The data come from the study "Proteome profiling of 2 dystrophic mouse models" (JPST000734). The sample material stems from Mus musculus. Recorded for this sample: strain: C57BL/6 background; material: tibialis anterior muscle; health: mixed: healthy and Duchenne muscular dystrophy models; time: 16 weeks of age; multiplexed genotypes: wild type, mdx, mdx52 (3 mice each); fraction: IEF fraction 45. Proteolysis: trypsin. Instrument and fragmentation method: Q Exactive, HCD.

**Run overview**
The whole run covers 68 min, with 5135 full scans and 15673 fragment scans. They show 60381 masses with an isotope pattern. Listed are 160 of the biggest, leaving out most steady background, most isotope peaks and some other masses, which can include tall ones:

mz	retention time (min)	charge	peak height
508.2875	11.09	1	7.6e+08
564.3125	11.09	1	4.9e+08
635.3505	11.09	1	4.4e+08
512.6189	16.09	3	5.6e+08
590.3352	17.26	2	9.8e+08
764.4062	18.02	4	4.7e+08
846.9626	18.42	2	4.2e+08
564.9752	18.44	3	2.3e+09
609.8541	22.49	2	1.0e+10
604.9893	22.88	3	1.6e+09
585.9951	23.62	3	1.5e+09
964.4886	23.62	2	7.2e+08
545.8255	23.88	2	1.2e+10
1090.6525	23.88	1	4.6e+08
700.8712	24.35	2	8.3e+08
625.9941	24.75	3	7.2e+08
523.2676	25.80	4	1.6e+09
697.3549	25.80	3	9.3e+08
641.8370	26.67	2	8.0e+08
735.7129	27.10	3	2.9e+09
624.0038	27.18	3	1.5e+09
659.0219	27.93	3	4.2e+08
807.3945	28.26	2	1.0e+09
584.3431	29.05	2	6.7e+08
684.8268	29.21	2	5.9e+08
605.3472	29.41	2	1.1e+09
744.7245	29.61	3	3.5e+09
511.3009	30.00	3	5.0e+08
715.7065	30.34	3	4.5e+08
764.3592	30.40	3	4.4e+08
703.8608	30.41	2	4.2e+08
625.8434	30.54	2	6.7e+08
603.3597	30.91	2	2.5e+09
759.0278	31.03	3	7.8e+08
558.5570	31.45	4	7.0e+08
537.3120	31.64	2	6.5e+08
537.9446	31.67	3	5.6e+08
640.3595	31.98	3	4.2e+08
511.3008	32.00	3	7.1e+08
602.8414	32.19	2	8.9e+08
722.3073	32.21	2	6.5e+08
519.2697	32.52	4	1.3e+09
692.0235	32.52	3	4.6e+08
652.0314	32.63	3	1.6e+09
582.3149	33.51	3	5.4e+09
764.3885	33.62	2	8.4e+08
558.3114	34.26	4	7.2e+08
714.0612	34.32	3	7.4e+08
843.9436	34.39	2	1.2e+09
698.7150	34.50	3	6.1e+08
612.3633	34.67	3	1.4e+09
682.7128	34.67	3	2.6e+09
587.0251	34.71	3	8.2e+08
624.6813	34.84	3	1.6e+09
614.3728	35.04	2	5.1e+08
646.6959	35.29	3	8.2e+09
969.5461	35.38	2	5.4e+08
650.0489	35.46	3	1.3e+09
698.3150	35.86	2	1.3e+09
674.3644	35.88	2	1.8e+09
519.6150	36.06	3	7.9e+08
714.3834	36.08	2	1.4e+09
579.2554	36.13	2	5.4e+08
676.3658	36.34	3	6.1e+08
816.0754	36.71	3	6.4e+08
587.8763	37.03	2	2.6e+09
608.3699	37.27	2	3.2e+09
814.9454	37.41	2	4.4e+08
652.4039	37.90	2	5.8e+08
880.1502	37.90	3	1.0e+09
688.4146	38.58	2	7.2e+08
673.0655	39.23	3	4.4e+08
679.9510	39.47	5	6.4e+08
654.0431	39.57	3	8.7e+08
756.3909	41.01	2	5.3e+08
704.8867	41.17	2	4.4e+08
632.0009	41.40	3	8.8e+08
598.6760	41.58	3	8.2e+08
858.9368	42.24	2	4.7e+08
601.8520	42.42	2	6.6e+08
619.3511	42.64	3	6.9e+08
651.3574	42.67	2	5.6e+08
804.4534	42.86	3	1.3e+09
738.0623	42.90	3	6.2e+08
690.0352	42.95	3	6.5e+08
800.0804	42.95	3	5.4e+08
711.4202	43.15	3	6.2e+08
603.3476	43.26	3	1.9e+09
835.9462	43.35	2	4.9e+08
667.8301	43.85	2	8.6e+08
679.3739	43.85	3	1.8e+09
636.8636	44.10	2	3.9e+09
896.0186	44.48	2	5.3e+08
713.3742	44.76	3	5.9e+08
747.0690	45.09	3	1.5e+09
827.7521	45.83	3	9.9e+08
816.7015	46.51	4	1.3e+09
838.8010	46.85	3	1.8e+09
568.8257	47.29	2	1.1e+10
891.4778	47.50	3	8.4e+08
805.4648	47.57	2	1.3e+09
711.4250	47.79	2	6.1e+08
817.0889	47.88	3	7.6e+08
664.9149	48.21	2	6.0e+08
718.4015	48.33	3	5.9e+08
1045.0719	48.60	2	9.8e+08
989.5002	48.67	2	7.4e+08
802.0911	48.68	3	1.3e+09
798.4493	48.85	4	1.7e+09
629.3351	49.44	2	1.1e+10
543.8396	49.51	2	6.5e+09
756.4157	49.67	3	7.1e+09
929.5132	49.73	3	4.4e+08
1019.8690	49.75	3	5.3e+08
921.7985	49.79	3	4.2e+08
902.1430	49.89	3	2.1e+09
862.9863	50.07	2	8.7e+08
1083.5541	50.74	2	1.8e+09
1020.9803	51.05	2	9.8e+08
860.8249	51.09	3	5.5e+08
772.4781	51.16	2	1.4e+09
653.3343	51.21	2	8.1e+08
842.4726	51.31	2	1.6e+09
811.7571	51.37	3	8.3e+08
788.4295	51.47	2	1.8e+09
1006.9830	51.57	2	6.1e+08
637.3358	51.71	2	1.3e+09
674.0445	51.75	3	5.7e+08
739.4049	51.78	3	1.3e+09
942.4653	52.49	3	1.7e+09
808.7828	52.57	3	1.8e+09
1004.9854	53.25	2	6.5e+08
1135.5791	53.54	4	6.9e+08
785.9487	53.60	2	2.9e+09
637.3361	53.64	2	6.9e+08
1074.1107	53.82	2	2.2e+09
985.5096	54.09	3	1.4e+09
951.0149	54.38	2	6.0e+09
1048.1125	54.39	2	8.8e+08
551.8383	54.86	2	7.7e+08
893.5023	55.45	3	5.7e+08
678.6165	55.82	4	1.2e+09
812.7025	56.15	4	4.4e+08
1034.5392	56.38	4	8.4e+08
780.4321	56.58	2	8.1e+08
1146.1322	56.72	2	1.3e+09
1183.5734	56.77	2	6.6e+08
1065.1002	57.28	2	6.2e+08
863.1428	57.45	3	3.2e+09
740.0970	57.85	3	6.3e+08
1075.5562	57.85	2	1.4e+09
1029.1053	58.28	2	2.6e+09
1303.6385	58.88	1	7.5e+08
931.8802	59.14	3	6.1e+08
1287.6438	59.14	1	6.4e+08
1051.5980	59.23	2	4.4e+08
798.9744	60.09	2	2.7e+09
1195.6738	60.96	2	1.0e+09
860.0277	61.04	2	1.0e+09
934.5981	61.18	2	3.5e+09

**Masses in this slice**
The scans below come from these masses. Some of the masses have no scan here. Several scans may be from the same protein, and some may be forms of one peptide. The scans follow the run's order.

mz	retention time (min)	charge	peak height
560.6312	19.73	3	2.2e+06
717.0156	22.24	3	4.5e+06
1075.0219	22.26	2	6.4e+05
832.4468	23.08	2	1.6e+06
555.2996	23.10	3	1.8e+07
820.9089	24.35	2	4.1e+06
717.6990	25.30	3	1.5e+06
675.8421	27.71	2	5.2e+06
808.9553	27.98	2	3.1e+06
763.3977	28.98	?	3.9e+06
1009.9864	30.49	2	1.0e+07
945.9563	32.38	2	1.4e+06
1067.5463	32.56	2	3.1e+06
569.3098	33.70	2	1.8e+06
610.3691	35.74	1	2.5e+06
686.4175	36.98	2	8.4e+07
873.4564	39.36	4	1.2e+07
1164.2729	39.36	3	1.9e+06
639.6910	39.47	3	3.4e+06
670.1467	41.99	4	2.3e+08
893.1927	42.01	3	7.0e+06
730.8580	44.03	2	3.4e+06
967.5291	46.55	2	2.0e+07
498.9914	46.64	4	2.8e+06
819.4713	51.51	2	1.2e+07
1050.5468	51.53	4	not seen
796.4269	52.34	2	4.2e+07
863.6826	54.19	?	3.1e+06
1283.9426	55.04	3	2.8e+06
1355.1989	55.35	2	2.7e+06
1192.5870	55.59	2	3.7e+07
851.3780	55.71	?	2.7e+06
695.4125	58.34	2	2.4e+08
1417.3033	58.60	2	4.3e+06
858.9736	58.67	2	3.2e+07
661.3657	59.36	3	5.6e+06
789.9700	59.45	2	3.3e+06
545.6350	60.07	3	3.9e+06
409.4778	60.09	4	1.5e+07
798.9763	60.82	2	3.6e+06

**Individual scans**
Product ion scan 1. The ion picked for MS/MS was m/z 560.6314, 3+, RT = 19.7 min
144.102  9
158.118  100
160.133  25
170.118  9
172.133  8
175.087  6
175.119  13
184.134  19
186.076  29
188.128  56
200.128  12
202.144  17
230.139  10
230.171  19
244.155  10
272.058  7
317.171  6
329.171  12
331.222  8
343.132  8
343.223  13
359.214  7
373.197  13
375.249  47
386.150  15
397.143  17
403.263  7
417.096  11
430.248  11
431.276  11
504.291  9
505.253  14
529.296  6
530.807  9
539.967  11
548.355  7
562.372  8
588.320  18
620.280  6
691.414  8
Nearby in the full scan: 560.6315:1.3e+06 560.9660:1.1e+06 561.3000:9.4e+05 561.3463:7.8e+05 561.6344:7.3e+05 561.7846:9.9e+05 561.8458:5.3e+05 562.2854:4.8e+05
Peak labels: y1 at 175.119; y3 at 505.253; y4 at 620.280; b1 at 359.214; b2 at 430.248; b4 at 588.320; b6²⁺ at 530.807; a1 at 331.222; cleaved tag at 230.171
Top candidate: [TMT6plex]-EASAK[TMT6plex]DDQW[Oxidation]R - 0.40
From: Myomesin-1 (Myom1, Q62234), if the peptide is right

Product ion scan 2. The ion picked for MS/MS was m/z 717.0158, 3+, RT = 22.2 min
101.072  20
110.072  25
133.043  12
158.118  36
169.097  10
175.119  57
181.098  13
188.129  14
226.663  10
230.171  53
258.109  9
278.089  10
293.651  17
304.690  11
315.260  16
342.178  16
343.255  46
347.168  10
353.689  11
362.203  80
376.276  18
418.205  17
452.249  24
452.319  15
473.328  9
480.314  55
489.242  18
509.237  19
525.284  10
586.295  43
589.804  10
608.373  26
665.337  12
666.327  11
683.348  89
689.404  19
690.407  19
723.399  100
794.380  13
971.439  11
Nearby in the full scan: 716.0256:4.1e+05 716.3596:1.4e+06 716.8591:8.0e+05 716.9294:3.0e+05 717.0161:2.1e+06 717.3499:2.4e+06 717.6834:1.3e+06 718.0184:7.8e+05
Peak labels: y1 at 175.119; y3 at 347.168; y4 at 418.205; y5 at 489.242; y6 at 586.295; y6²⁺ at 293.651; y7 at 683.348; y7²⁺ at 342.178; y9 at 971.439; b1 at 343.255; b2 at 480.314; b3 at 608.373; b3²⁺ at 304.690; b4 at 723.399; b4²⁺ at 362.203; b7²⁺ at 525.284; b8²⁺ at 589.804; y7-H2O at 665.337; y7-NH3 at 666.327; y8-NH3 at 794.380; b4-NH3²⁺ at 353.689; b6-H2O²⁺ at 452.249; a1 at 315.260; a2 at 452.319; int. PA at 169.097; int. QE at 258.109; int. PPAAGD at 509.237; Q immonium at 101.072; H immonium at 110.072; C(cam) immonium at 133.043; cleaved tag at 230.171
Top candidate: [TMT6plex]-LHQDPTQEC[Carbamidomethyl]QPPAAGDR - 0.99
From: TBC1 domain family member 9B (Tbc1d9b, Q5SVR0)

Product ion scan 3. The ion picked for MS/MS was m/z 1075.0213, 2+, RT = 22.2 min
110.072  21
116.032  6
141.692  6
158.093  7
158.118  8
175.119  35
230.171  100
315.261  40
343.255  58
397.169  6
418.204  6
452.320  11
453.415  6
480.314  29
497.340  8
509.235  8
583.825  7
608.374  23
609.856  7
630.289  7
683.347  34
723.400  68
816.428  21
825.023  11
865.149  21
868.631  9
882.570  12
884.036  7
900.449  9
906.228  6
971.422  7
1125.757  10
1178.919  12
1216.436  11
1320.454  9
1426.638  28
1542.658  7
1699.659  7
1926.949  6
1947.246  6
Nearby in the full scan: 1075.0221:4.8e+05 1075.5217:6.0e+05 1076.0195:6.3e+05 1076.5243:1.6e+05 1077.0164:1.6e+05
The same neutral mass as scan 2, in a different charge state and at about the same time. Recurring here: scan 2's b1, b2, b3, b4, y1, y4 and y7.
Peak labels: y1 at 175.119; y4 at 418.204; y7 at 683.347; y13 at 1426.638; b1 at 343.255; b2 at 480.314; b3 at 608.374; b4 at 723.400; y1-NH3 at 158.093; a1 at 315.261; a2 at 452.320; int. PPAAGD at 509.235; H immonium at 110.072; cleaved tag at 230.171
Top candidate: [TMT6plex]-LHQDPTQEC[Carbamidomethyl]QPPAAGDR - 0.99
From: TBC1 domain family member 9B (Tbc1d9b, Q5SVR0)

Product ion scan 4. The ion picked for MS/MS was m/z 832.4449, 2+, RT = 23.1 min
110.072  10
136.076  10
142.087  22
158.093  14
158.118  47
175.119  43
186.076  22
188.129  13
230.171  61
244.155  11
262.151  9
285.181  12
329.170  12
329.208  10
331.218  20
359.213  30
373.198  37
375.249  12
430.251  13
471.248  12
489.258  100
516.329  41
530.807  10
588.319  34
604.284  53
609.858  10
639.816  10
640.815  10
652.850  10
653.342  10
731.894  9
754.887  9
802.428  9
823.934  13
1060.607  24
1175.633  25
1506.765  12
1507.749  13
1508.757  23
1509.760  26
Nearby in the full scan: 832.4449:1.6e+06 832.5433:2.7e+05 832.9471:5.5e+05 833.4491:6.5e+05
Peak labels: y1 at 175.119; y3 at 489.258; y4 at 604.284; y9²⁺ at 653.342; b1 at 359.213; b2 at 430.251; b4 at 588.319; b6 at 1060.607; b6²⁺ at 530.807; b7 at 1175.633; y1-NH3 at 158.093; y3-H2O at 471.248; a1 at 331.218; prec-NH3²⁺ at 823.934; cleaved tag at 230.171
Top candidate: [TMT6plex]-EASAK[TMT6plex]DDQWR - 0.99
From: Myomesin-1 (Myom1, Q62234)

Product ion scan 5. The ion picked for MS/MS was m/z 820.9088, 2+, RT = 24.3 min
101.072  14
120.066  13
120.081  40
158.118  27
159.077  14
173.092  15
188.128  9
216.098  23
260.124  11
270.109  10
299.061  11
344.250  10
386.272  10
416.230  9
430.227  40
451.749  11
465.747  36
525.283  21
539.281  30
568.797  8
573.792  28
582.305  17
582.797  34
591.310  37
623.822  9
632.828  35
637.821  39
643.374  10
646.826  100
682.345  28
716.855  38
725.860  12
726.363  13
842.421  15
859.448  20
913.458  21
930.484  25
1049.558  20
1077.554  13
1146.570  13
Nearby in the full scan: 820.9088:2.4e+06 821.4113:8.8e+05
Peak labels: y1 at 120.066; b1 at 386.272; b3 at 643.374; b5 at 859.448; b6 at 930.484; b6²⁺ at 465.747; b7 at 1077.554; b7²⁺ at 539.281; b8²⁺ at 582.797; b9²⁺ at 646.826; b10²⁺ at 682.345; b11²⁺ at 725.860; y2-H2O at 173.092; y3-H2O at 260.124; b5-NH3 at 842.421; b6-NH3 at 913.458; b8-H2O at 1146.570; b8-H2O²⁺ at 573.792; b9-H2O²⁺ at 637.821; b11-H2O²⁺ at 716.855; a7 at 1049.558; int. AS at 159.077; int. SQ at 216.098; Q immonium at 101.072; F immonium at 120.081; b11²⁺+i at 726.363
Top candidate: [TMT6plex]-RQESEAFSQASAT - 0.99
From: Myomesin-1 (Myom1, Q62234)

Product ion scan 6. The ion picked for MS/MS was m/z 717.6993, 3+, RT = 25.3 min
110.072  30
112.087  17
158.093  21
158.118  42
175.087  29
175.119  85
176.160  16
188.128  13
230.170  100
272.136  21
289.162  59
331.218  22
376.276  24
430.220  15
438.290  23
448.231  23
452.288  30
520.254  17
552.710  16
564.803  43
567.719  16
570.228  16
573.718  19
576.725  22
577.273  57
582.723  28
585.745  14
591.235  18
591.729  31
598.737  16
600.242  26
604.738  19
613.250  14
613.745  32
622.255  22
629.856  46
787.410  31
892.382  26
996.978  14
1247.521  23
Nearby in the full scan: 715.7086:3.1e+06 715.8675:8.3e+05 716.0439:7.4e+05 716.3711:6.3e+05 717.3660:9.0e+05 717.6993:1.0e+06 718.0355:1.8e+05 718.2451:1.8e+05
Peak labels: y1 at 175.119; b1 at 331.218; b4²⁺ at 452.288; y1-NH3 at 158.093; y4-H2O²⁺ at 272.136; R-NH3 immonium at 112.087; cleaved tag at 230.170
Top candidate: [TMT6plex]-TQSK[TMT6plex]QEDEADEWAR - 0.40

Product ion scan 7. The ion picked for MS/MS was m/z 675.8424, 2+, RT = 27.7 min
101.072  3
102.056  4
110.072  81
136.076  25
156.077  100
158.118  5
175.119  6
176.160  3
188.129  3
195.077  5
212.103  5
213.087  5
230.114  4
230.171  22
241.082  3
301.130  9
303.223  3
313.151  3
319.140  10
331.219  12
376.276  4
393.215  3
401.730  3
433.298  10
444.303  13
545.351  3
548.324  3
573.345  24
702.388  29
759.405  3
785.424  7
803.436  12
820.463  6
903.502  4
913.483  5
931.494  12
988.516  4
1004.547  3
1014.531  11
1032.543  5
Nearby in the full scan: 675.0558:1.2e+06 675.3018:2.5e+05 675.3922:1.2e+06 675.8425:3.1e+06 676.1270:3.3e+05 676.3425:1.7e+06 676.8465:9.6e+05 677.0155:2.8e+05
Peak labels: y1 at 156.077; y2 at 319.140; b1 at 331.219; b2 at 444.303; b3 at 573.345; b4 at 702.388; b5 at 803.436; b6 at 931.494; b7 at 1032.543; y2-H2O at 301.130; b5-H2O at 785.424; b6-H2O at 913.483; b7-H2O at 1014.531; a1 at 303.223; a3 at 545.351; a6 at 903.502; a7 at 1004.547; int. TQ-H2O at 212.103; int. TQ at 230.114; Q immonium at 101.072; E immonium at 102.056; H immonium at 110.072; Y immonium at 136.076; cleaved tag at 230.171
Top candidate: [TMT6plex]-TLEETQTYH - 0.99
From: Myomesin-1 (Myom1, Q62234)

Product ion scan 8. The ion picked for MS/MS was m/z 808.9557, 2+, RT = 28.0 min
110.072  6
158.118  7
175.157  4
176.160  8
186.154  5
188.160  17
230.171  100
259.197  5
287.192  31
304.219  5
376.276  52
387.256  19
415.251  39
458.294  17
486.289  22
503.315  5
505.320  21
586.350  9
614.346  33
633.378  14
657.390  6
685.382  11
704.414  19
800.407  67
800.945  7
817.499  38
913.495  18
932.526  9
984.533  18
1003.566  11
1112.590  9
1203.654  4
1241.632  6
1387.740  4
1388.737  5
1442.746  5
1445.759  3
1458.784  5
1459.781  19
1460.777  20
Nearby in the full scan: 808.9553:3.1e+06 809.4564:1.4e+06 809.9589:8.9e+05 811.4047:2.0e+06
Peak labels: y1 at 376.276; y2 at 505.320; y3 at 633.378; y4 at 704.414; y5 at 817.499; y6 at 932.526; y7 at 1003.566; b1 at 287.192; b2 at 415.251; b3 at 486.289; b4 at 614.346; b5 at 685.382; b6 at 800.407; b7 at 913.495; b8 at 984.533; b9 at 1112.590; b10 at 1241.632; a1 at 259.197; a2 at 387.256; a3 at 458.294; a4 at 586.350; a5 at 657.390; cleaved tag at 230.171
Top candidate: [TMT6plex]-GQAQADLAQEK[TMT6plex] - 0.99
From: Nuclear mitotic apparatus protein 1 (Numa1, E9Q7G0)

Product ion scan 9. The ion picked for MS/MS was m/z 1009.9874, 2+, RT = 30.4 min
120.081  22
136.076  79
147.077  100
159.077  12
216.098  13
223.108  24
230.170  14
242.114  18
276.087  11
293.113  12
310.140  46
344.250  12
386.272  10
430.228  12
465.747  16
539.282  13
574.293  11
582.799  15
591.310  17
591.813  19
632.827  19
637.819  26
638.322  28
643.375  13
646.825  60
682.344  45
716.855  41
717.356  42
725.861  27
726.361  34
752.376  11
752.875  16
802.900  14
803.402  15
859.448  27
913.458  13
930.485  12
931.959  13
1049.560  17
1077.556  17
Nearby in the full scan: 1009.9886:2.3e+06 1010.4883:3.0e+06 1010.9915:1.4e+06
Compared with scan 5, the neutral mass is about 378.16 Da heavier. Shared peaks include that scan's b3, b5, b6, b7, b8²⁺, b9²⁺, b10²⁺ and b11²⁺.
Peak labels: y1 at 147.077; y2 at 310.140; b1 at 386.272; b3 at 643.375; b5 at 859.448; b6 at 930.485; b7 at 1077.556; b8²⁺ at 582.799; b9²⁺ at 646.825; b10²⁺ at 682.344; b11²⁺ at 725.861; y2-NH3 at 293.113; b6-NH3 at 913.458; b9-H2O²⁺ at 637.819; b11-H2O²⁺ at 716.855; b12-H2O²⁺ at 752.376; b13-H2O²⁺ at 802.900; a7 at 1049.560; int. AS at 159.077; int. SQ at 216.098; F immonium at 120.081; Y immonium at 136.076; cleaved tag at 230.170; b9-H2O²⁺+i at 638.322; b11-H2O²⁺+i at 717.356; b11²⁺+i at 726.361; b12-H2O²⁺+i at 752.875; b13-H2O²⁺+i at 803.402
Top candidate: [TMT6plex]-RQESEAFSQASATSYQ - 0.99
From: Myomesin-1 (Myom1, Q62234)

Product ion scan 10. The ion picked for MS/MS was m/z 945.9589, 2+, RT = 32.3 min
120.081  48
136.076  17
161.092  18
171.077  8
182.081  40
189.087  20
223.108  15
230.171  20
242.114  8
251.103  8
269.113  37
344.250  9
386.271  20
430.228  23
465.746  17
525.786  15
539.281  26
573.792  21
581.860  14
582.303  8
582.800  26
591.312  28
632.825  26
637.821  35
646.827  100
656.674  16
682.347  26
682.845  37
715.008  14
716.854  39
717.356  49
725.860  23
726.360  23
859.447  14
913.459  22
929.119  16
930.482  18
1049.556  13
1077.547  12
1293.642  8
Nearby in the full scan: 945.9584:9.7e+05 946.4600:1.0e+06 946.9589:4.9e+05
Against scan 9, the neutral mass is about 128.06 Da lighter. Shared peaks include that scan's b1, b5, b6, b7, b8²⁺, b9²⁺, b10²⁺ and b11²⁺. Shifted by that mass: that scan's y2 to 182.081 (y1 here).
Peak labels: y1 at 182.081; y2 at 269.113; b1 at 386.271; b5 at 859.447; b6 at 930.482; b7 at 1077.547; b7²⁺ at 539.281; b8²⁺ at 582.800; b9²⁺ at 646.827; b10²⁺ at 682.347; b11²⁺ at 725.860; y2-H2O at 251.103; b6-NH3 at 913.459; b8-H2O²⁺ at 573.792; b9-H2O²⁺ at 637.821; b11-H2O²⁺ at 716.854; a7 at 1049.556; int. TS-CO at 161.092; int. TS-H2O at 171.077; int. TS at 189.087; F immonium at 120.081; Y immonium at 136.076; cleaved tag at 230.171; b10²⁺+i at 682.845; b11-H2O²⁺+i at 717.356; b11²⁺+i at 726.360
Top candidate: [TMT6plex]-RQESEAFSQASATSY - 0.99
From: Myomesin-1 (Myom1, Q62234)

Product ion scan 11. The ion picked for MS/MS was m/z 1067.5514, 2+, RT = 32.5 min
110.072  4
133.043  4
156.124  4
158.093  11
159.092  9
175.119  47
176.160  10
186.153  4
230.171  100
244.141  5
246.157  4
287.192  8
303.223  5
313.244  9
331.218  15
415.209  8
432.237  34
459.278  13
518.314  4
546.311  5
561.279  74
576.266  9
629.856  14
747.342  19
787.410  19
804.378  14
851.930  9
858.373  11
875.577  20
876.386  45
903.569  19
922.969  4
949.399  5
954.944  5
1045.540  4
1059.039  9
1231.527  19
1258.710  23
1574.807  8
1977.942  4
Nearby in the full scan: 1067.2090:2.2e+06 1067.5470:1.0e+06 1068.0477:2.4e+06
Peak labels: y1 at 175.119; y2 at 246.157; y3 at 432.237; y4 at 561.279; y6 at 747.342; y7 at 876.386; y10 at 1231.527; b1 at 331.218; b2 at 459.278; b3 at 546.311; b4 at 903.569; b7 at 1258.710; b7²⁺ at 629.856; b10²⁺ at 787.410; b11²⁺ at 851.930; y1-NH3 at 158.093; y3-NH3 at 415.209; y7-H2O at 858.373; a1 at 303.223; a3 at 518.314; a4 at 875.577; prec-NH3²⁺ at 1059.039; W immonium at 159.092; cleaved tag at 230.171
Top candidate: [TMT6plex]-TQSK[TMT6plex]PE[Methyl]DEADEWAR - 0.75; alternatively [TMT6plex]-TQSK[TMT6plex]PED[Methyl]EADEWAR - 0.15
From: LIM domain-binding protein 3 (Ldb3, Q9JKS4)

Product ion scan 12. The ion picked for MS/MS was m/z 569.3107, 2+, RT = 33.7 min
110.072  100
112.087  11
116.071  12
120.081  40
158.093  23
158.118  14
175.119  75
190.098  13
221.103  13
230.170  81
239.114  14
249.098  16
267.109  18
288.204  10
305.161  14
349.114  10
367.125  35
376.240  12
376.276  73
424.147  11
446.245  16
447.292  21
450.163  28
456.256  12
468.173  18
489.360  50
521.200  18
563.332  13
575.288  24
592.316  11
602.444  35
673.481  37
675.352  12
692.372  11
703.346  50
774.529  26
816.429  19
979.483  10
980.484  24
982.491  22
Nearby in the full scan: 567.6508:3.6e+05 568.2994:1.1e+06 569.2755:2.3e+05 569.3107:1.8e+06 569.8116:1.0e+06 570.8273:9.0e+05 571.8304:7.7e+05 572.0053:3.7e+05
Peak labels: y1 at 175.119; y4 at 563.332; y5 at 692.372; b2 at 446.245; b3 at 575.288; b4 at 703.346; b5 at 816.429; y1-NH3 at 158.093; y2-NH3 at 305.161; y5-NH3 at 675.352; R-NH3 immonium at 112.087; F immonium at 120.081; cleaved tag at 230.170
Top candidate: [TMT6plex]-SEEQLFR - 0.98
From: Protein O-mannosyl-transferase TMTC4 (Tmtc4, Q8BG19)

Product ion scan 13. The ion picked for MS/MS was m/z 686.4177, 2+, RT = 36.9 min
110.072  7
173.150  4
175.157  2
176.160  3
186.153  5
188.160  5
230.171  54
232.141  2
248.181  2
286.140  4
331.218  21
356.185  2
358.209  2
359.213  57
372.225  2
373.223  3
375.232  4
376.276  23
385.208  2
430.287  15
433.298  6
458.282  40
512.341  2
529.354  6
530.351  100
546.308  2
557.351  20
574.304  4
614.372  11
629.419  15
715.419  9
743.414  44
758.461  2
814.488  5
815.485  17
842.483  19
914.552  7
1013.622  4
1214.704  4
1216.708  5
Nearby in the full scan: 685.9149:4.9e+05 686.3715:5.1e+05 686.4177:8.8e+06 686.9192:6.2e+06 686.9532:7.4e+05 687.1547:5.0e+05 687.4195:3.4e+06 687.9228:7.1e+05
Peak labels: y1 at 376.276; y2 at 433.298; y3 at 530.351; y4 at 629.419; y5 at 758.461; y6 at 815.485; y7 at 914.552; y8 at 1013.622; b1 at 359.213; b2 at 458.282; b3 at 557.351; b4 at 614.372; b5 at 743.414; b6 at 842.483; y3-H2O at 512.341; a1 at 331.218; a2 at 430.287; a3 at 529.354; a5 at 715.419; a6 at 814.488; int. VGE at 286.140; int. VVGE at 385.208; cleaved tag at 230.171
Top candidate: [TMT6plex]-EVVGEVPGK[TMT6plex] - 0.99
From: Myomesin-1 (Myom1, Q62234)

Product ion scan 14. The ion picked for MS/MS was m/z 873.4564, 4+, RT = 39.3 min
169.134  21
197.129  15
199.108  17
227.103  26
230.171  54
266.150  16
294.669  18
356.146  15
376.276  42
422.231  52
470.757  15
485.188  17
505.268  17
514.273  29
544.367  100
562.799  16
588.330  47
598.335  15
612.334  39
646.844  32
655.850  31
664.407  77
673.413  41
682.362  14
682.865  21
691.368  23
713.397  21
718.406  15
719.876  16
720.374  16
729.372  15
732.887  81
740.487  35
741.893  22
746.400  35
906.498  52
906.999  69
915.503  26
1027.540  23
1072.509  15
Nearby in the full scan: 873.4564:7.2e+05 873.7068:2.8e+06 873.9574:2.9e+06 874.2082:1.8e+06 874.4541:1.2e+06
Peak labels: y1 at 376.276; y3 at 544.367; y5 at 740.487; y11²⁺ at 713.397; b3 at 588.330; b3²⁺ at 294.669; b5 at 746.400; b6²⁺ at 422.231; b7²⁺ at 470.757; b8 at 1027.540; b8²⁺ at 514.273; b9²⁺ at 562.799; b10²⁺ at 612.334; b11²⁺ at 655.850; b12²⁺ at 691.368; b13²⁺ at 741.893; y11-H3PO4²⁺ at 664.407; y15-H3PO4²⁺ at 906.498; b5-NH3 at 729.372; b8-H2O²⁺ at 505.268; b11-H2O²⁺ at 646.844; b12-H2O²⁺ at 682.362; b13-H2O²⁺ at 732.887; a5 at 718.406; int. PV-CO at 169.134; int. PV at 197.129; int. PE-CO at 199.108; int. PE at 227.103; int. APP at 266.150; int. PEE at 356.146; int. PEEE at 485.188; cleaved tag at 230.171; b12-H2O²⁺+i at 682.865; y15-H3PO4²⁺+i at 906.999
Top candidate: [TMT6plex]-RSDSAPPSPVSATVPEEEPPAPRS[Phospho]PVPAK[TMT6plex] - 0.90
From: Junctophilin-2 (Jph2, Q9ET78)

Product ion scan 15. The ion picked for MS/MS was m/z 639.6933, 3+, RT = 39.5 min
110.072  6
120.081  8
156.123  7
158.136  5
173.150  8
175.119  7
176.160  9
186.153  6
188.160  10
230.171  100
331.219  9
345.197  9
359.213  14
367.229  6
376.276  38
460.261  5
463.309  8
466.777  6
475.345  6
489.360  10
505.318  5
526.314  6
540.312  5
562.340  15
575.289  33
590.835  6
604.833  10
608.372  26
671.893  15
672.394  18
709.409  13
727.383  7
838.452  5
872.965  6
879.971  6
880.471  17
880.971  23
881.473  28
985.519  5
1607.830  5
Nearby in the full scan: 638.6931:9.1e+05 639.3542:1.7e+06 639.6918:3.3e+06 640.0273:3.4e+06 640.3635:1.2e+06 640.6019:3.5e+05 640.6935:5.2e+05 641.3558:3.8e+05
Peak labels: y1 at 376.276; y2 at 505.318; y3 at 562.340; y4 at 709.409; y5 at 838.452; y6 at 985.519; y7²⁺ at 671.893; b1 at 359.213; b2 at 460.261; b3 at 575.289; b4²⁺ at 466.777; b5²⁺ at 540.312; b6²⁺ at 604.833; a1 at 331.219; F immonium at 120.081; cleaved tag at 230.171; y7²⁺+i at 672.394
Top candidate: [TMT6plex]-ETDK[TMT6plex]FEFGEK[TMT6plex] - 0.99
From: Troponin T, fast skeletal muscle (Tnnt3, Q9QZ47)

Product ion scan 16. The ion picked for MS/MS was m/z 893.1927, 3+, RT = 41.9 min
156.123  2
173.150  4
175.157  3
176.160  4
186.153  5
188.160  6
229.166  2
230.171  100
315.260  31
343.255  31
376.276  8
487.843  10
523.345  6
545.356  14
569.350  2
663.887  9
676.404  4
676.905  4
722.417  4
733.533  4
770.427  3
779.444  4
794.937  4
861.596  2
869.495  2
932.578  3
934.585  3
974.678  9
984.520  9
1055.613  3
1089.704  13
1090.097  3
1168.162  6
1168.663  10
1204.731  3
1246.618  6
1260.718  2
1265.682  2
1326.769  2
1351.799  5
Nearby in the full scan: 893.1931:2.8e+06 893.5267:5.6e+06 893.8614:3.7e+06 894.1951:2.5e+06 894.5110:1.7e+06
Peak labels: y1 at 376.276; y2 at 733.533; y3 at 861.596; y4 at 974.678; y4²⁺ at 487.843; y5 at 1089.704; y5²⁺ at 545.356; y6 at 1204.731; y7 at 1351.799; y7²⁺ at 676.404; y14²⁺ at 1168.162; b1 at 343.255; b3 at 569.350; b8 at 1326.769; b8²⁺ at 663.887; b10²⁺ at 794.937; a1 at 315.260; int. PEGEK[TMT6plex] at 770.427; int. PEGEK[TMT6plex]V at 869.495; cleaved tag at 230.171; y7²⁺+i at 676.905; y14²⁺+i at 1168.663
Top candidate: [TMT6plex]-IPEGEK[TMT6plex]VDFDDIQK[TMT6plex]K[TMT6plex] - 0.99
From: Troponin T, fast skeletal muscle (Tnnt3, Q9QZ47)

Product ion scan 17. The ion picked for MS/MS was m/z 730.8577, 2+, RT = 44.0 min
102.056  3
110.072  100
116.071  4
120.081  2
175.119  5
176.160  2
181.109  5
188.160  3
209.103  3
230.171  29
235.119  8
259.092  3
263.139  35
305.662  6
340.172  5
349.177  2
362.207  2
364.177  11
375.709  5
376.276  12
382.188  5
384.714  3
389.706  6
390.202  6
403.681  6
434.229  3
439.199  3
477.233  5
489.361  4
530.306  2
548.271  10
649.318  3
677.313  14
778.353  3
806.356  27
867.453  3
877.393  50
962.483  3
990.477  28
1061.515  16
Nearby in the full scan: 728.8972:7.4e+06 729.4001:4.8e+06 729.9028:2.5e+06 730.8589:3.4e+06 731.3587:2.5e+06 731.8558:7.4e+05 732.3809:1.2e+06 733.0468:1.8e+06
Peak labels: y2 at 263.139; b1 at 390.202; b2 at 477.233; b3 at 548.271; b4 at 677.313; b5 at 806.356; b6 at 877.393; b7 at 990.477; b8 at 1061.515; y3-H2O at 382.188; a1 at 362.207; a4 at 649.318; a7 at 962.483; int. AH-CO at 181.109; int. AH at 209.103; int. HP at 235.119; int. EE at 259.092; E immonium at 102.056; H immonium at 110.072; F immonium at 120.081; cleaved tag at 230.171
Top candidate: [TMT6plex]-C[Carbamidomethyl]SAEEALAHPF - 0.99
From: Phosphorylase b kinase gamma catalytic chain, skeletal muscle/heart isoform (Phkg1, P07934)

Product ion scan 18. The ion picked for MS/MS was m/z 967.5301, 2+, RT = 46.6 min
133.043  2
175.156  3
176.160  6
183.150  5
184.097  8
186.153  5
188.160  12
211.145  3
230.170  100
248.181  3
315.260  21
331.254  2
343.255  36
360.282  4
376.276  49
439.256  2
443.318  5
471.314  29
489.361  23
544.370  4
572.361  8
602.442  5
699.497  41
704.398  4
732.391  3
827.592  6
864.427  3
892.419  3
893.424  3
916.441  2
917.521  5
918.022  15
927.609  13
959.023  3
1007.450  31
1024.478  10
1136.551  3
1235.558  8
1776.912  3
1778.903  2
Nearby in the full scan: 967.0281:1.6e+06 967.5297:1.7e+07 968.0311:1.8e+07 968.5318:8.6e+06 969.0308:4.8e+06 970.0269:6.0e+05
Peak labels: y1 at 376.276; y2 at 489.361; y3 at 602.442; y4 at 699.497; y5 at 927.609; b1 at 343.255; b2 at 471.314; b3 at 572.361; b4 at 732.391; b5 at 892.419; b6 at 1007.450; b7 at 1235.558; a1 at 315.260; a2 at 443.318; a3 at 544.370; a4 at 704.398; a5 at 864.427; prec-NH3²⁺ at 959.023; int. PL-CO at 183.150; int. PL at 211.145; int. K[Succinyl]PL at 439.256; C(cam) immonium at 133.043; cleaved tag at 230.170; b5+i at 893.424
Top candidate: [TMT6plex]-LQTC[Carbamidomethyl]C[Carbamidomethyl]DK[Succinyl]PLLK[TMT6plex] - 0.90
From: Albumin (Alb, P07724)

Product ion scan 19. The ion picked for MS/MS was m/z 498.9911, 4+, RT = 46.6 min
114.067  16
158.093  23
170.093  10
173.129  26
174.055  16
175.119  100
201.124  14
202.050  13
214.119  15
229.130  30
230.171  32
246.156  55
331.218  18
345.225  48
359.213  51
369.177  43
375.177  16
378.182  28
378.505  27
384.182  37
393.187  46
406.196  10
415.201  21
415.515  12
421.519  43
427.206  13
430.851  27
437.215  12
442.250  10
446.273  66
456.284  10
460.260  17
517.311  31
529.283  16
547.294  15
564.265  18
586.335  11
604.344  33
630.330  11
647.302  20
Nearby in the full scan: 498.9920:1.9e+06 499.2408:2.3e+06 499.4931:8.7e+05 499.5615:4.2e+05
Peak labels: none made
Top candidate: no peptide assigned

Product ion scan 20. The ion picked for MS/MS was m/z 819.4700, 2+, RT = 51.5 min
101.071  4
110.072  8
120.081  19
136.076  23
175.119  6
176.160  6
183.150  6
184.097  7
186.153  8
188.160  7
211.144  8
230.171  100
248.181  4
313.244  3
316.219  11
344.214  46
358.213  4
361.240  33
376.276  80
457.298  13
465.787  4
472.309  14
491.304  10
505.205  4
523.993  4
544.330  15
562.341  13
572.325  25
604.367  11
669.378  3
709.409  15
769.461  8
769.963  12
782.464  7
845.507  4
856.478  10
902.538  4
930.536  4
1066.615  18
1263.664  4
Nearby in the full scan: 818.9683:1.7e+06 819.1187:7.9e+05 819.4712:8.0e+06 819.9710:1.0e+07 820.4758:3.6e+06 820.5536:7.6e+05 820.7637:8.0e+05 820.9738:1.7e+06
Peak labels: y1 at 376.276; y2 at 491.304; y3 at 562.341; y4 at 709.409; y5 at 856.478; y7 at 1066.615; b1 at 344.214; b2 at 572.325; b3 at 669.378; b4 at 782.464; a1 at 316.219; a2 at 544.330; int. PL-CO at 183.150; int. PL at 211.144; int. PLF at 358.213; F immonium at 120.081; cleaved tag at 230.171
Top candidate: [TMT6plex]-NK[Succinyl]PLFFADK[TMT6plex] - 0.90
From: Annexin A6 (Anxa6, P14824)

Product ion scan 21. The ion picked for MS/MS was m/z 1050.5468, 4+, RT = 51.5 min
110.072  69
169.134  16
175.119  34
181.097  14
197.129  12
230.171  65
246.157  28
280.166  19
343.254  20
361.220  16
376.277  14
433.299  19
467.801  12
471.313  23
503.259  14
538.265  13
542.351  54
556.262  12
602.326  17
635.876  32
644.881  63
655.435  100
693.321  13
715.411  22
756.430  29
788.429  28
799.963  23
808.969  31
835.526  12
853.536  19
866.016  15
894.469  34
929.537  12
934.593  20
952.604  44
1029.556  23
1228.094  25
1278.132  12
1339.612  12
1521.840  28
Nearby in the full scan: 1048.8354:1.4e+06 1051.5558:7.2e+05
Peak labels: y1 at 175.119; y3 at 361.220; y8 at 894.469; y20²⁺ at 1228.094; b1 at 343.254; b2 at 471.313; b3 at 542.351; b4 at 655.435; b6 at 853.536; b7 at 952.604; b6-H2O at 835.526; b7-H2O at 934.593; int. VP-CO at 169.134; int. VP at 197.129; int. PVTEE at 556.262; int. PVTEEH at 693.321; H immonium at 110.072; cleaved tag at 230.171
Top candidate: [TMT6plex]-IQALPTVPVTEEHVGSGLEC[Carbamidomethyl]PVC[Carbamidomethyl]K[TMT6plex]EDYALGESVR picked at isotope +1 - 0.90
From: E3 ubiquitin-protein ligase RNF126 (Rnf126, Q91YL2)

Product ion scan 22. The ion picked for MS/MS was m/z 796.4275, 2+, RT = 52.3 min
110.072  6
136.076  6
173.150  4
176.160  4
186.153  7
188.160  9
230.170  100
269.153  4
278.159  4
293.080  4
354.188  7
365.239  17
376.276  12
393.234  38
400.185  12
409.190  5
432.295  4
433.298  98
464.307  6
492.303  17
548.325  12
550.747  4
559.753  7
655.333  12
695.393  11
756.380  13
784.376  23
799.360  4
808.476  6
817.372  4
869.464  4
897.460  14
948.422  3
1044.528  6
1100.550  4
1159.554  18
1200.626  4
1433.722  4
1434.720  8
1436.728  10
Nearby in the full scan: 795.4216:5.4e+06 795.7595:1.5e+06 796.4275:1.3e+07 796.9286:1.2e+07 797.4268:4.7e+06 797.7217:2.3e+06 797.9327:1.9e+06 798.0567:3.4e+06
Peak labels: y1 at 376.276; y2 at 433.298; y3 at 548.325; y4 at 695.393; y5 at 808.476; y7 at 1100.550; b1 at 393.234; b2 at 492.303; b3 at 655.333; b4 at 784.376; b5 at 897.460; b6 at 1044.528; b7 at 1159.554; a1 at 365.239; a2 at 464.307; a4 at 756.380; a5 at 869.464; int. M[Dioxidation]E at 293.080; Y immonium at 136.076; cleaved tag at 230.170
Top candidate: [TMT6plex]-YVM[Dioxidation]ELFDGK[TMT6plex] - 0.90
From: Myomesin-1 (Myom1, Q62234)

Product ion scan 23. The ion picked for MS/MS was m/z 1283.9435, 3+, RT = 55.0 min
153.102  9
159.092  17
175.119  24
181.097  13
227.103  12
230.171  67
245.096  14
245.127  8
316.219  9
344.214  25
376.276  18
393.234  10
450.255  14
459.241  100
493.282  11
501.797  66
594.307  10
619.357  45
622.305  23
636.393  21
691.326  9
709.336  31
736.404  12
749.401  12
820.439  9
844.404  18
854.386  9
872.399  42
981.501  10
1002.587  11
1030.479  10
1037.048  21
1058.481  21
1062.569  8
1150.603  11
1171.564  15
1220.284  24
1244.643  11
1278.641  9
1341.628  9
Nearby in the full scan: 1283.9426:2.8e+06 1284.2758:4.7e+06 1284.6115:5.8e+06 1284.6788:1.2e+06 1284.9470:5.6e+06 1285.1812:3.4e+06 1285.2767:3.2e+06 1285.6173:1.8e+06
Peak labels: none made
Top candidate: no confident match

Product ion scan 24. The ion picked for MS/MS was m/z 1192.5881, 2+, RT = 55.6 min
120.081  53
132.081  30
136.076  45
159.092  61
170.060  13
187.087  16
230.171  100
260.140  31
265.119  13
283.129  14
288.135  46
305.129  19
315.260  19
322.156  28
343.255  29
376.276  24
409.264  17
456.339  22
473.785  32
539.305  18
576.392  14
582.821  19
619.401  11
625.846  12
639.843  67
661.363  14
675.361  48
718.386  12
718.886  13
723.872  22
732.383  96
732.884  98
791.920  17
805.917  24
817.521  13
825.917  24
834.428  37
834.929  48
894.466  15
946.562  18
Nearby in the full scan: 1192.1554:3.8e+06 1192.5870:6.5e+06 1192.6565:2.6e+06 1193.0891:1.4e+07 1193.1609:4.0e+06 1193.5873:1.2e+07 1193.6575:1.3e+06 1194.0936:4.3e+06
Peak labels: y2 at 283.129; b3 at 817.521; b4 at 946.562; b8²⁺ at 675.361; b9²⁺ at 732.383; b10²⁺ at 805.917; b11²⁺ at 834.428; y2-H2O at 265.119; b9-NH3²⁺ at 723.872; b11-NH3²⁺ at 825.917; F immonium at 120.081; Y immonium at 136.076; W immonium at 159.092; cleaved tag at 230.171; b9²⁺+i at 732.884; b11²⁺+i at 834.929
Top candidate: [TMT6plex]-TK[TMT6plex]EEMSNANFGFTWYT - 0.90
From: NADH dehydrogenase [ubiquinone] 1 alpha subcomplex subunit 13 (Ndufa13, Q9ERS2)

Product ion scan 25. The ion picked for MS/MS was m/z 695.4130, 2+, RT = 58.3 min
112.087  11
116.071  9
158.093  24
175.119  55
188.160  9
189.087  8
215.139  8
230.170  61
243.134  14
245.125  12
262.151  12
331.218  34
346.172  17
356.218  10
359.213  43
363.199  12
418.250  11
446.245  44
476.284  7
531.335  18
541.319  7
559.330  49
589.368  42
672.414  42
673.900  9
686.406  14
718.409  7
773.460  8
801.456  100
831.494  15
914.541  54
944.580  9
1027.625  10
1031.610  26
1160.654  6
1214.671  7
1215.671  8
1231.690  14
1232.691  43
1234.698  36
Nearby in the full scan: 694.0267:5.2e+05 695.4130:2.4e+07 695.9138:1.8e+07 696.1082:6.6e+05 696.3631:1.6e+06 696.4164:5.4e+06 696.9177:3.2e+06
Peak labels: y1 at 175.119; y2 at 262.151; y3 at 363.199; y4 at 476.284; y5 at 589.368; y6 at 718.409; y7 at 831.494; y8 at 944.580; y9 at 1031.610; b1 at 359.213; b2 at 446.245; b3 at 559.330; b4 at 672.414; b5 at 801.456; b6 at 914.541; b7 at 1027.625; y1-NH3 at 158.093; y2-NH3 at 245.125; y3-NH3 at 346.172; b3-H2O at 541.319; a1 at 331.218; a2 at 418.250; a3 at 531.335; a5 at 773.460; prec-H2O²⁺ at 686.406; int. TS at 189.087; int. IT at 215.139; int. LE at 243.134; int. ILE at 356.218; R-NH3 immonium at 112.087; cleaved tag at 230.170
Top candidate: [TMT6plex]-ESILELITSR - 0.99
From: Annexin A6 (Anxa6, P14824)

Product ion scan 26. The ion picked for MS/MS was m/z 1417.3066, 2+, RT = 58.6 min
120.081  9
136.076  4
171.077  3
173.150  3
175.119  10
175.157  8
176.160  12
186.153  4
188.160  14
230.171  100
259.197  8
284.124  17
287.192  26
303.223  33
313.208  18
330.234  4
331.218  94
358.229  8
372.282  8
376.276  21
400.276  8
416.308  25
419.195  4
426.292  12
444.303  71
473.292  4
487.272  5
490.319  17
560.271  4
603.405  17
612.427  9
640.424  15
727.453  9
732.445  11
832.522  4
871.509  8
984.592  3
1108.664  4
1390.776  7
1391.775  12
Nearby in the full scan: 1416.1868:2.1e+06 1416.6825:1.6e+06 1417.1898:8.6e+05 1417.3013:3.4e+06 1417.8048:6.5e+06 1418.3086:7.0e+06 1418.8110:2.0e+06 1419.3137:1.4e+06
Peak labels: y1 at 376.276; y2 at 490.319; y3 at 603.405; y4 at 732.445; y10 at 1390.776; b1 at 331.218; b2 at 444.303; b4 at 640.424; b5 at 727.453; b7 at 871.509; b8 at 984.592; y2-NH3 at 473.292; b2-H2O at 426.292; a1 at 303.223; a2 at 416.308; a4 at 612.427; int. PAD at 284.124; int. PADYL at 560.271; Y immonium at 136.076; cleaved tag at 230.171
Top candidate: [TMT6plex]-TIPVSSGITSSALPADYLVEINK[TMT6plex] - 0.99
From: Utrophin (Utrn, E9Q6R7)

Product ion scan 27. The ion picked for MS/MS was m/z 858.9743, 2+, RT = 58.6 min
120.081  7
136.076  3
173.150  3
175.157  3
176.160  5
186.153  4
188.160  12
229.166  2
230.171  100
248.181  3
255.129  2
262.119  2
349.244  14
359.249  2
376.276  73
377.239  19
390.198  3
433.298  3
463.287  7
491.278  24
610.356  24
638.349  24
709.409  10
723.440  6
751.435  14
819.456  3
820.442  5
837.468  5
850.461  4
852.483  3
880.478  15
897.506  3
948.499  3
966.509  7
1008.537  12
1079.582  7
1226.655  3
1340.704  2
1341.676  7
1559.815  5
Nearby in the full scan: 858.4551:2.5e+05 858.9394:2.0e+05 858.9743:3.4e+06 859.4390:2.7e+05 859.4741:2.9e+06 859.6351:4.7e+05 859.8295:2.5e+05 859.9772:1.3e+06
Peak labels: y1 at 376.276; y4 at 709.409; y5 at 837.468; y6 at 966.509; y9 at 1340.704; b1 at 377.239; b2 at 491.278; b3 at 638.349; b4 at 751.435; b5 at 880.478; b6 at 1008.537; b7 at 1079.582; b9 at 1341.676; y1-NH3 at 359.249; y5-H2O at 819.456; y5-NH3 at 820.442; y6-H2O at 948.499; a1 at 349.244; a2 at 463.287; a3 at 610.356; a4 at 723.440; a5 at 852.483; prec-NH3²⁺ at 850.461; int. NF at 262.119; F immonium at 120.081; cleaved tag at 230.171
Top candidate: [TMT6plex]-FNFLEQAFDK[TMT6plex] - 0.99
From: BTB/POZ domain-containing protein KCTD12 (Kctd12, Q6WVG3)

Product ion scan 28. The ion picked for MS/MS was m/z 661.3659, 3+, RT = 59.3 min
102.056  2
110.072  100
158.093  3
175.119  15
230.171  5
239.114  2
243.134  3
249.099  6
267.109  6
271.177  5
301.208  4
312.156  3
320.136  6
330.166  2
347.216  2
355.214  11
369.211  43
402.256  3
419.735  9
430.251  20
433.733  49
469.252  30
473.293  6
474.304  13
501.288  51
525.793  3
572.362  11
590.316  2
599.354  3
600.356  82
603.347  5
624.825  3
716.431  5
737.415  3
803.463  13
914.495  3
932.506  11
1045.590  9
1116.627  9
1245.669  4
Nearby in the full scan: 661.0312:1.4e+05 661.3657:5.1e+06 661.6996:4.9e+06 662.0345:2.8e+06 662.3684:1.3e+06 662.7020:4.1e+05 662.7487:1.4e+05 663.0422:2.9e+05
Peak labels: y1 at 175.119; y4 at 474.304; y5 at 603.347; y6 at 716.431; y7 at 803.463; y8 at 932.506; y9 at 1045.590; y10 at 1116.627; y11 at 1245.669; b1 at 301.208; b2 at 430.251; b3 at 501.288; b4 at 600.356; b5 at 737.415; b5²⁺ at 369.211; b6²⁺ at 433.733; b7²⁺ at 469.252; b8²⁺ at 525.793; b9²⁺ at 590.316; y1-NH3 at 158.093; y2-NH3 at 271.177; y8-H2O at 914.495; b10-H2O²⁺ at 624.825; a2 at 402.256; a3 at 473.293; a4 at 572.362; int. HE-CO at 239.114; int. LE at 243.134; int. HE-H2O at 249.099; int. HE at 267.109; int. LES-H2O at 312.156; int. LES at 330.166; E immonium at 102.056; H immonium at 110.072; cleaved tag at 230.171
Top candidate: [TMT6plex]-AEAVHEALESLESVLR - 0.99
From: Utrophin (Utrn, E9Q6R7)

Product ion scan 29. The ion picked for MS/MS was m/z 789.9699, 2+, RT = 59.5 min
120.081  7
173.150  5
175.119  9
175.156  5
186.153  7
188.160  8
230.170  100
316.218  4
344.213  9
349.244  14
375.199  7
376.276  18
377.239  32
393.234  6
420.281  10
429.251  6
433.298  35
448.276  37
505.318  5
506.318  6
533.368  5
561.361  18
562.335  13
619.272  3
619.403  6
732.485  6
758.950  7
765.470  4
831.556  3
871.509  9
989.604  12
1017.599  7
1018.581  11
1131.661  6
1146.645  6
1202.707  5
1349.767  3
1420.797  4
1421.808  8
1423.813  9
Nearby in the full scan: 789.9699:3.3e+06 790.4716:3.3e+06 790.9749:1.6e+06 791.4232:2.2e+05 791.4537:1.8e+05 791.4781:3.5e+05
Peak labels: y1 at 376.276; y2 at 433.298; y3 at 562.335; y6 at 871.509; y7 at 1018.581; y8 at 1131.661; y9 at 1202.707; b1 at 377.239; b2 at 448.276; b3 at 561.361; b7 at 1017.599; b8 at 1146.645; a1 at 349.244; a2 at 420.281; a3 at 533.368; a7 at 989.604; F immonium at 120.081; cleaved tag at 230.170
Top candidate: [TMT6plex]-FALFD[Dehydrated]LVEGK[TMT6plex] - 0.85
From: Myomesin-1 (Myom1, Q62234)

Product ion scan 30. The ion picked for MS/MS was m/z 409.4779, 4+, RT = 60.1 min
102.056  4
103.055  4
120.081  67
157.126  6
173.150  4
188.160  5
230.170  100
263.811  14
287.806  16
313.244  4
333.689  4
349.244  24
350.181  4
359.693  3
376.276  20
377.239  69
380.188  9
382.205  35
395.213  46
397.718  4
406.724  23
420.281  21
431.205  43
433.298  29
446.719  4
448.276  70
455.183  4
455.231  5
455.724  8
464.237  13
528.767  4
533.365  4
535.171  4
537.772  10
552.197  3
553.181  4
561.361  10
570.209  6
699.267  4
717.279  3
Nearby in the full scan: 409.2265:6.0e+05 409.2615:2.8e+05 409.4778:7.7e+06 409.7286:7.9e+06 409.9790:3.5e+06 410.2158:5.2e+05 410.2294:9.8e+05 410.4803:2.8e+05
Peak labels: none made
Top candidate: unassigned

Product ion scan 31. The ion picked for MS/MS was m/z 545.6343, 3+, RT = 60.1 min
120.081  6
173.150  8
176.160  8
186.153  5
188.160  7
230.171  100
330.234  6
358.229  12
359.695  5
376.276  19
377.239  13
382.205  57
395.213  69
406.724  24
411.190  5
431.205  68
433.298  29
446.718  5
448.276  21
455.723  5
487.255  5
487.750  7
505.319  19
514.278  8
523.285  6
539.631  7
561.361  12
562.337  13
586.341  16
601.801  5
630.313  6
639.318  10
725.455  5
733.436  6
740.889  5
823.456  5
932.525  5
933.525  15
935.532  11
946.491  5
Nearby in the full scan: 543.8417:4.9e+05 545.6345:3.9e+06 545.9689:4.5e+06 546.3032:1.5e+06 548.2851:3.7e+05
Peak labels: none made
Top candidate: unassigned

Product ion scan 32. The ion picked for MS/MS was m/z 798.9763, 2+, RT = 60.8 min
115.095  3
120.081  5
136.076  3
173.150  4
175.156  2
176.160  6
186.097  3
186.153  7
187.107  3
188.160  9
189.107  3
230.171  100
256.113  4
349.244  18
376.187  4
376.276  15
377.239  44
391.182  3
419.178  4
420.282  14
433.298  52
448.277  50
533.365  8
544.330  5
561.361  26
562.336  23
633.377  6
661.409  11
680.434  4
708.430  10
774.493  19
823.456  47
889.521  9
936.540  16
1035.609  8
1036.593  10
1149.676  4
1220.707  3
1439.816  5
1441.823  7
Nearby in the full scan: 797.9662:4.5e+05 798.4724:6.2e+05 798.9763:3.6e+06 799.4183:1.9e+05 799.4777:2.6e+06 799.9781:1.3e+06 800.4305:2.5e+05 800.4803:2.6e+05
Compared with scan 29, the neutral mass is about 18.01 Da heavier. Recurring here: that scan's b1, b2, b3, y1, y2 and y3. Shifted by that mass: scan 29's b7 to 1035.609, y6 to 889.521, y7 to 1036.593, y8 to 1149.676, y9 to 1220.707.
Peak labels: y1 at 376.276; y2 at 433.298; y3 at 562.336; y4 at 661.409; y5 at 774.493; y6 at 889.521; y7 at 1036.593; y8 at 1149.676; y9 at 1220.707; b1 at 377.239; b2 at 448.277; b3 at 561.361; b4 at 708.430; b5 at 823.456; b6 at 936.540; b7 at 1035.609; y3-H2O at 544.330; a1 at 349.244; a2 at 420.282; a3 at 533.365; a4 at 680.434; int. LFD at 376.187; F immonium at 120.081; cleaved tag at 230.171
Top candidate: [TMT6plex]-FALFDLVEGK[TMT6plex] - 0.99
From: Myomesin-1 (Myom1, Q62234)

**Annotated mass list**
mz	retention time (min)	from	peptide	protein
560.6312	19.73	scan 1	[TMT6plex]-EASAK[TMT6plex]DDQW[Oxidation]R (only a guess)	Myom1, if the peptide is right
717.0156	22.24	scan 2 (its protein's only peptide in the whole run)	[TMT6plex]-LHQDPTQEC[Carbamidomethyl]QPPAAGDR	Tbc1d9b (rests on one peptide)
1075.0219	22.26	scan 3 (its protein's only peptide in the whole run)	[TMT6plex]-LHQDPTQEC[Carbamidomethyl]QPPAAGDR	Tbc1d9b (rests on one peptide)
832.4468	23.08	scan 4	[TMT6plex]-EASAK[TMT6plex]DDQWR	Myom1
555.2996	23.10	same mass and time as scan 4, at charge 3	[TMT6plex]-EASAK[TMT6plex]DDQWR	Myom1
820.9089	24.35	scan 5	[TMT6plex]-RQESEAFSQASAT	Myom1
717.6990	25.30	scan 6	[TMT6plex]-TQSK[TMT6plex]QEDEADEWAR (only a guess)	-
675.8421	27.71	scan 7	[TMT6plex]-TLEETQTYH	Myom1
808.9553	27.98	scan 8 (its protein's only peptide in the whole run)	[TMT6plex]-GQAQADLAQEK[TMT6plex]	Numa1 (rests on one peptide)
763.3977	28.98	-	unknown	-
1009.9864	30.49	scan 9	[TMT6plex]-RQESEAFSQASATSYQ	Myom1
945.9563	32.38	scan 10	[TMT6plex]-RQESEAFSQASATSY	Myom1
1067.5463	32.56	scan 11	[TMT6plex]-TQSK[TMT6plex]PE[Methyl]DEADEWAR (site uncertain)	Ldb3
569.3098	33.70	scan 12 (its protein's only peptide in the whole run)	[TMT6plex]-SEEQLFR	Tmtc4 (rests on one peptide)
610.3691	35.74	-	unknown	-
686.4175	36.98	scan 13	[TMT6plex]-EVVGEVPGK[TMT6plex]	Myom1
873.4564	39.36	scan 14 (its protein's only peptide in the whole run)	[TMT6plex]-RSDSAPPSPVSATVPEEEPPAPRS[Phospho]PVPAK[TMT6plex]	Jph2 (rests on one peptide)
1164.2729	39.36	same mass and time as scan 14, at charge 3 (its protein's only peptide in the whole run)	[TMT6plex]-RSDSAPPSPVSATVPEEEPPAPRS[Phospho]PVPAK[TMT6plex]	Jph2 (rests on one peptide)
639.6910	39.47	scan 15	[TMT6plex]-ETDK[TMT6plex]FEFGEK[TMT6plex]	Tnnt3
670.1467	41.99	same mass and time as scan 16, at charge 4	[TMT6plex]-IPEGEK[TMT6plex]VDFDDIQK[TMT6plex]K[TMT6plex]	Tnnt3
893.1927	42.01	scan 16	[TMT6plex]-IPEGEK[TMT6plex]VDFDDIQK[TMT6plex]K[TMT6plex]	Tnnt3
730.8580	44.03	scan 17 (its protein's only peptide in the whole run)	[TMT6plex]-C[Carbamidomethyl]SAEEALAHPF	Phkg1 (rests on one peptide)
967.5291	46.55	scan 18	[TMT6plex]-LQTC[Carbamidomethyl]C[Carbamidomethyl]DK[Succinyl]PLLK[TMT6plex]	Alb
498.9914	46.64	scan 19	unknown	-
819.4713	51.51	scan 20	[TMT6plex]-NK[Succinyl]PLFFADK[TMT6plex]	Anxa6
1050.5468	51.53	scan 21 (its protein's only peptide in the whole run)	[TMT6plex]-IQALPTVPVTEEHVGSGLEC[Carbamidomethyl]PVC[Carbamidomethyl]K[TMT6plex]EDYALGESVR picked at isotope +1	Rnf126 (rests on one peptide)
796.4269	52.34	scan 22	[TMT6plex]-YVM[Dioxidation]ELFDGK[TMT6plex]	Myom1
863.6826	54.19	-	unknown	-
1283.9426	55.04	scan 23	unknown	-
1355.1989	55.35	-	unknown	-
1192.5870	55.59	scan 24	[TMT6plex]-TK[TMT6plex]EEMSNANFGFTWYT	Ndufa13
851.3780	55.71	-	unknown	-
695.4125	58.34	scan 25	[TMT6plex]-ESILELITSR	Anxa6
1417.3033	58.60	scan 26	[TMT6plex]-TIPVSSGITSSALPADYLVEINK[TMT6plex]	Utrn
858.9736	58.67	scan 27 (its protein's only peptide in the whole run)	[TMT6plex]-FNFLEQAFDK[TMT6plex]	Kctd12 (rests on one peptide)
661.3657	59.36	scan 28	[TMT6plex]-AEAVHEALESLESVLR	Utrn
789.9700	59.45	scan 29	[TMT6plex]-FALFD[Dehydrated]LVEGK[TMT6plex]	Myom1
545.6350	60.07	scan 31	unknown	-
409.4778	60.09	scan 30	unknown	-
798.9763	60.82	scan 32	[TMT6plex]-FALFDLVEGK[TMT6plex]	Myom1

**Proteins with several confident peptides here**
- Scans 4, 5, 7, 9, 10, 13, 22, 29 and 32: 8 peptides of Myomesin-1 (Myom1, Q62234). These scans cover residues 55-70, 238-246, 677-686, 956-964, 1061-1070 and 1511-1519 of its 1667 residues. Scan 1 may belong here too.
- Scans 15 and 16: 2 peptides of Troponin T, fast skeletal muscle (Tnnt3, Q9QZ47). These scans cover residues 62-76 and 225-234 of its 272 residues.
- Scans 20 and 25: 2 peptides of Annexin A6 (Anxa6, P14824). These scans cover residues 41-50 and 599-607 of its 673 residues.
- Scans 26 and 28: 2 peptides of Utrophin (Utrn, E9Q6R7). These scans cover residues 1266-1281 and 1856-1878 of its 3430 residues.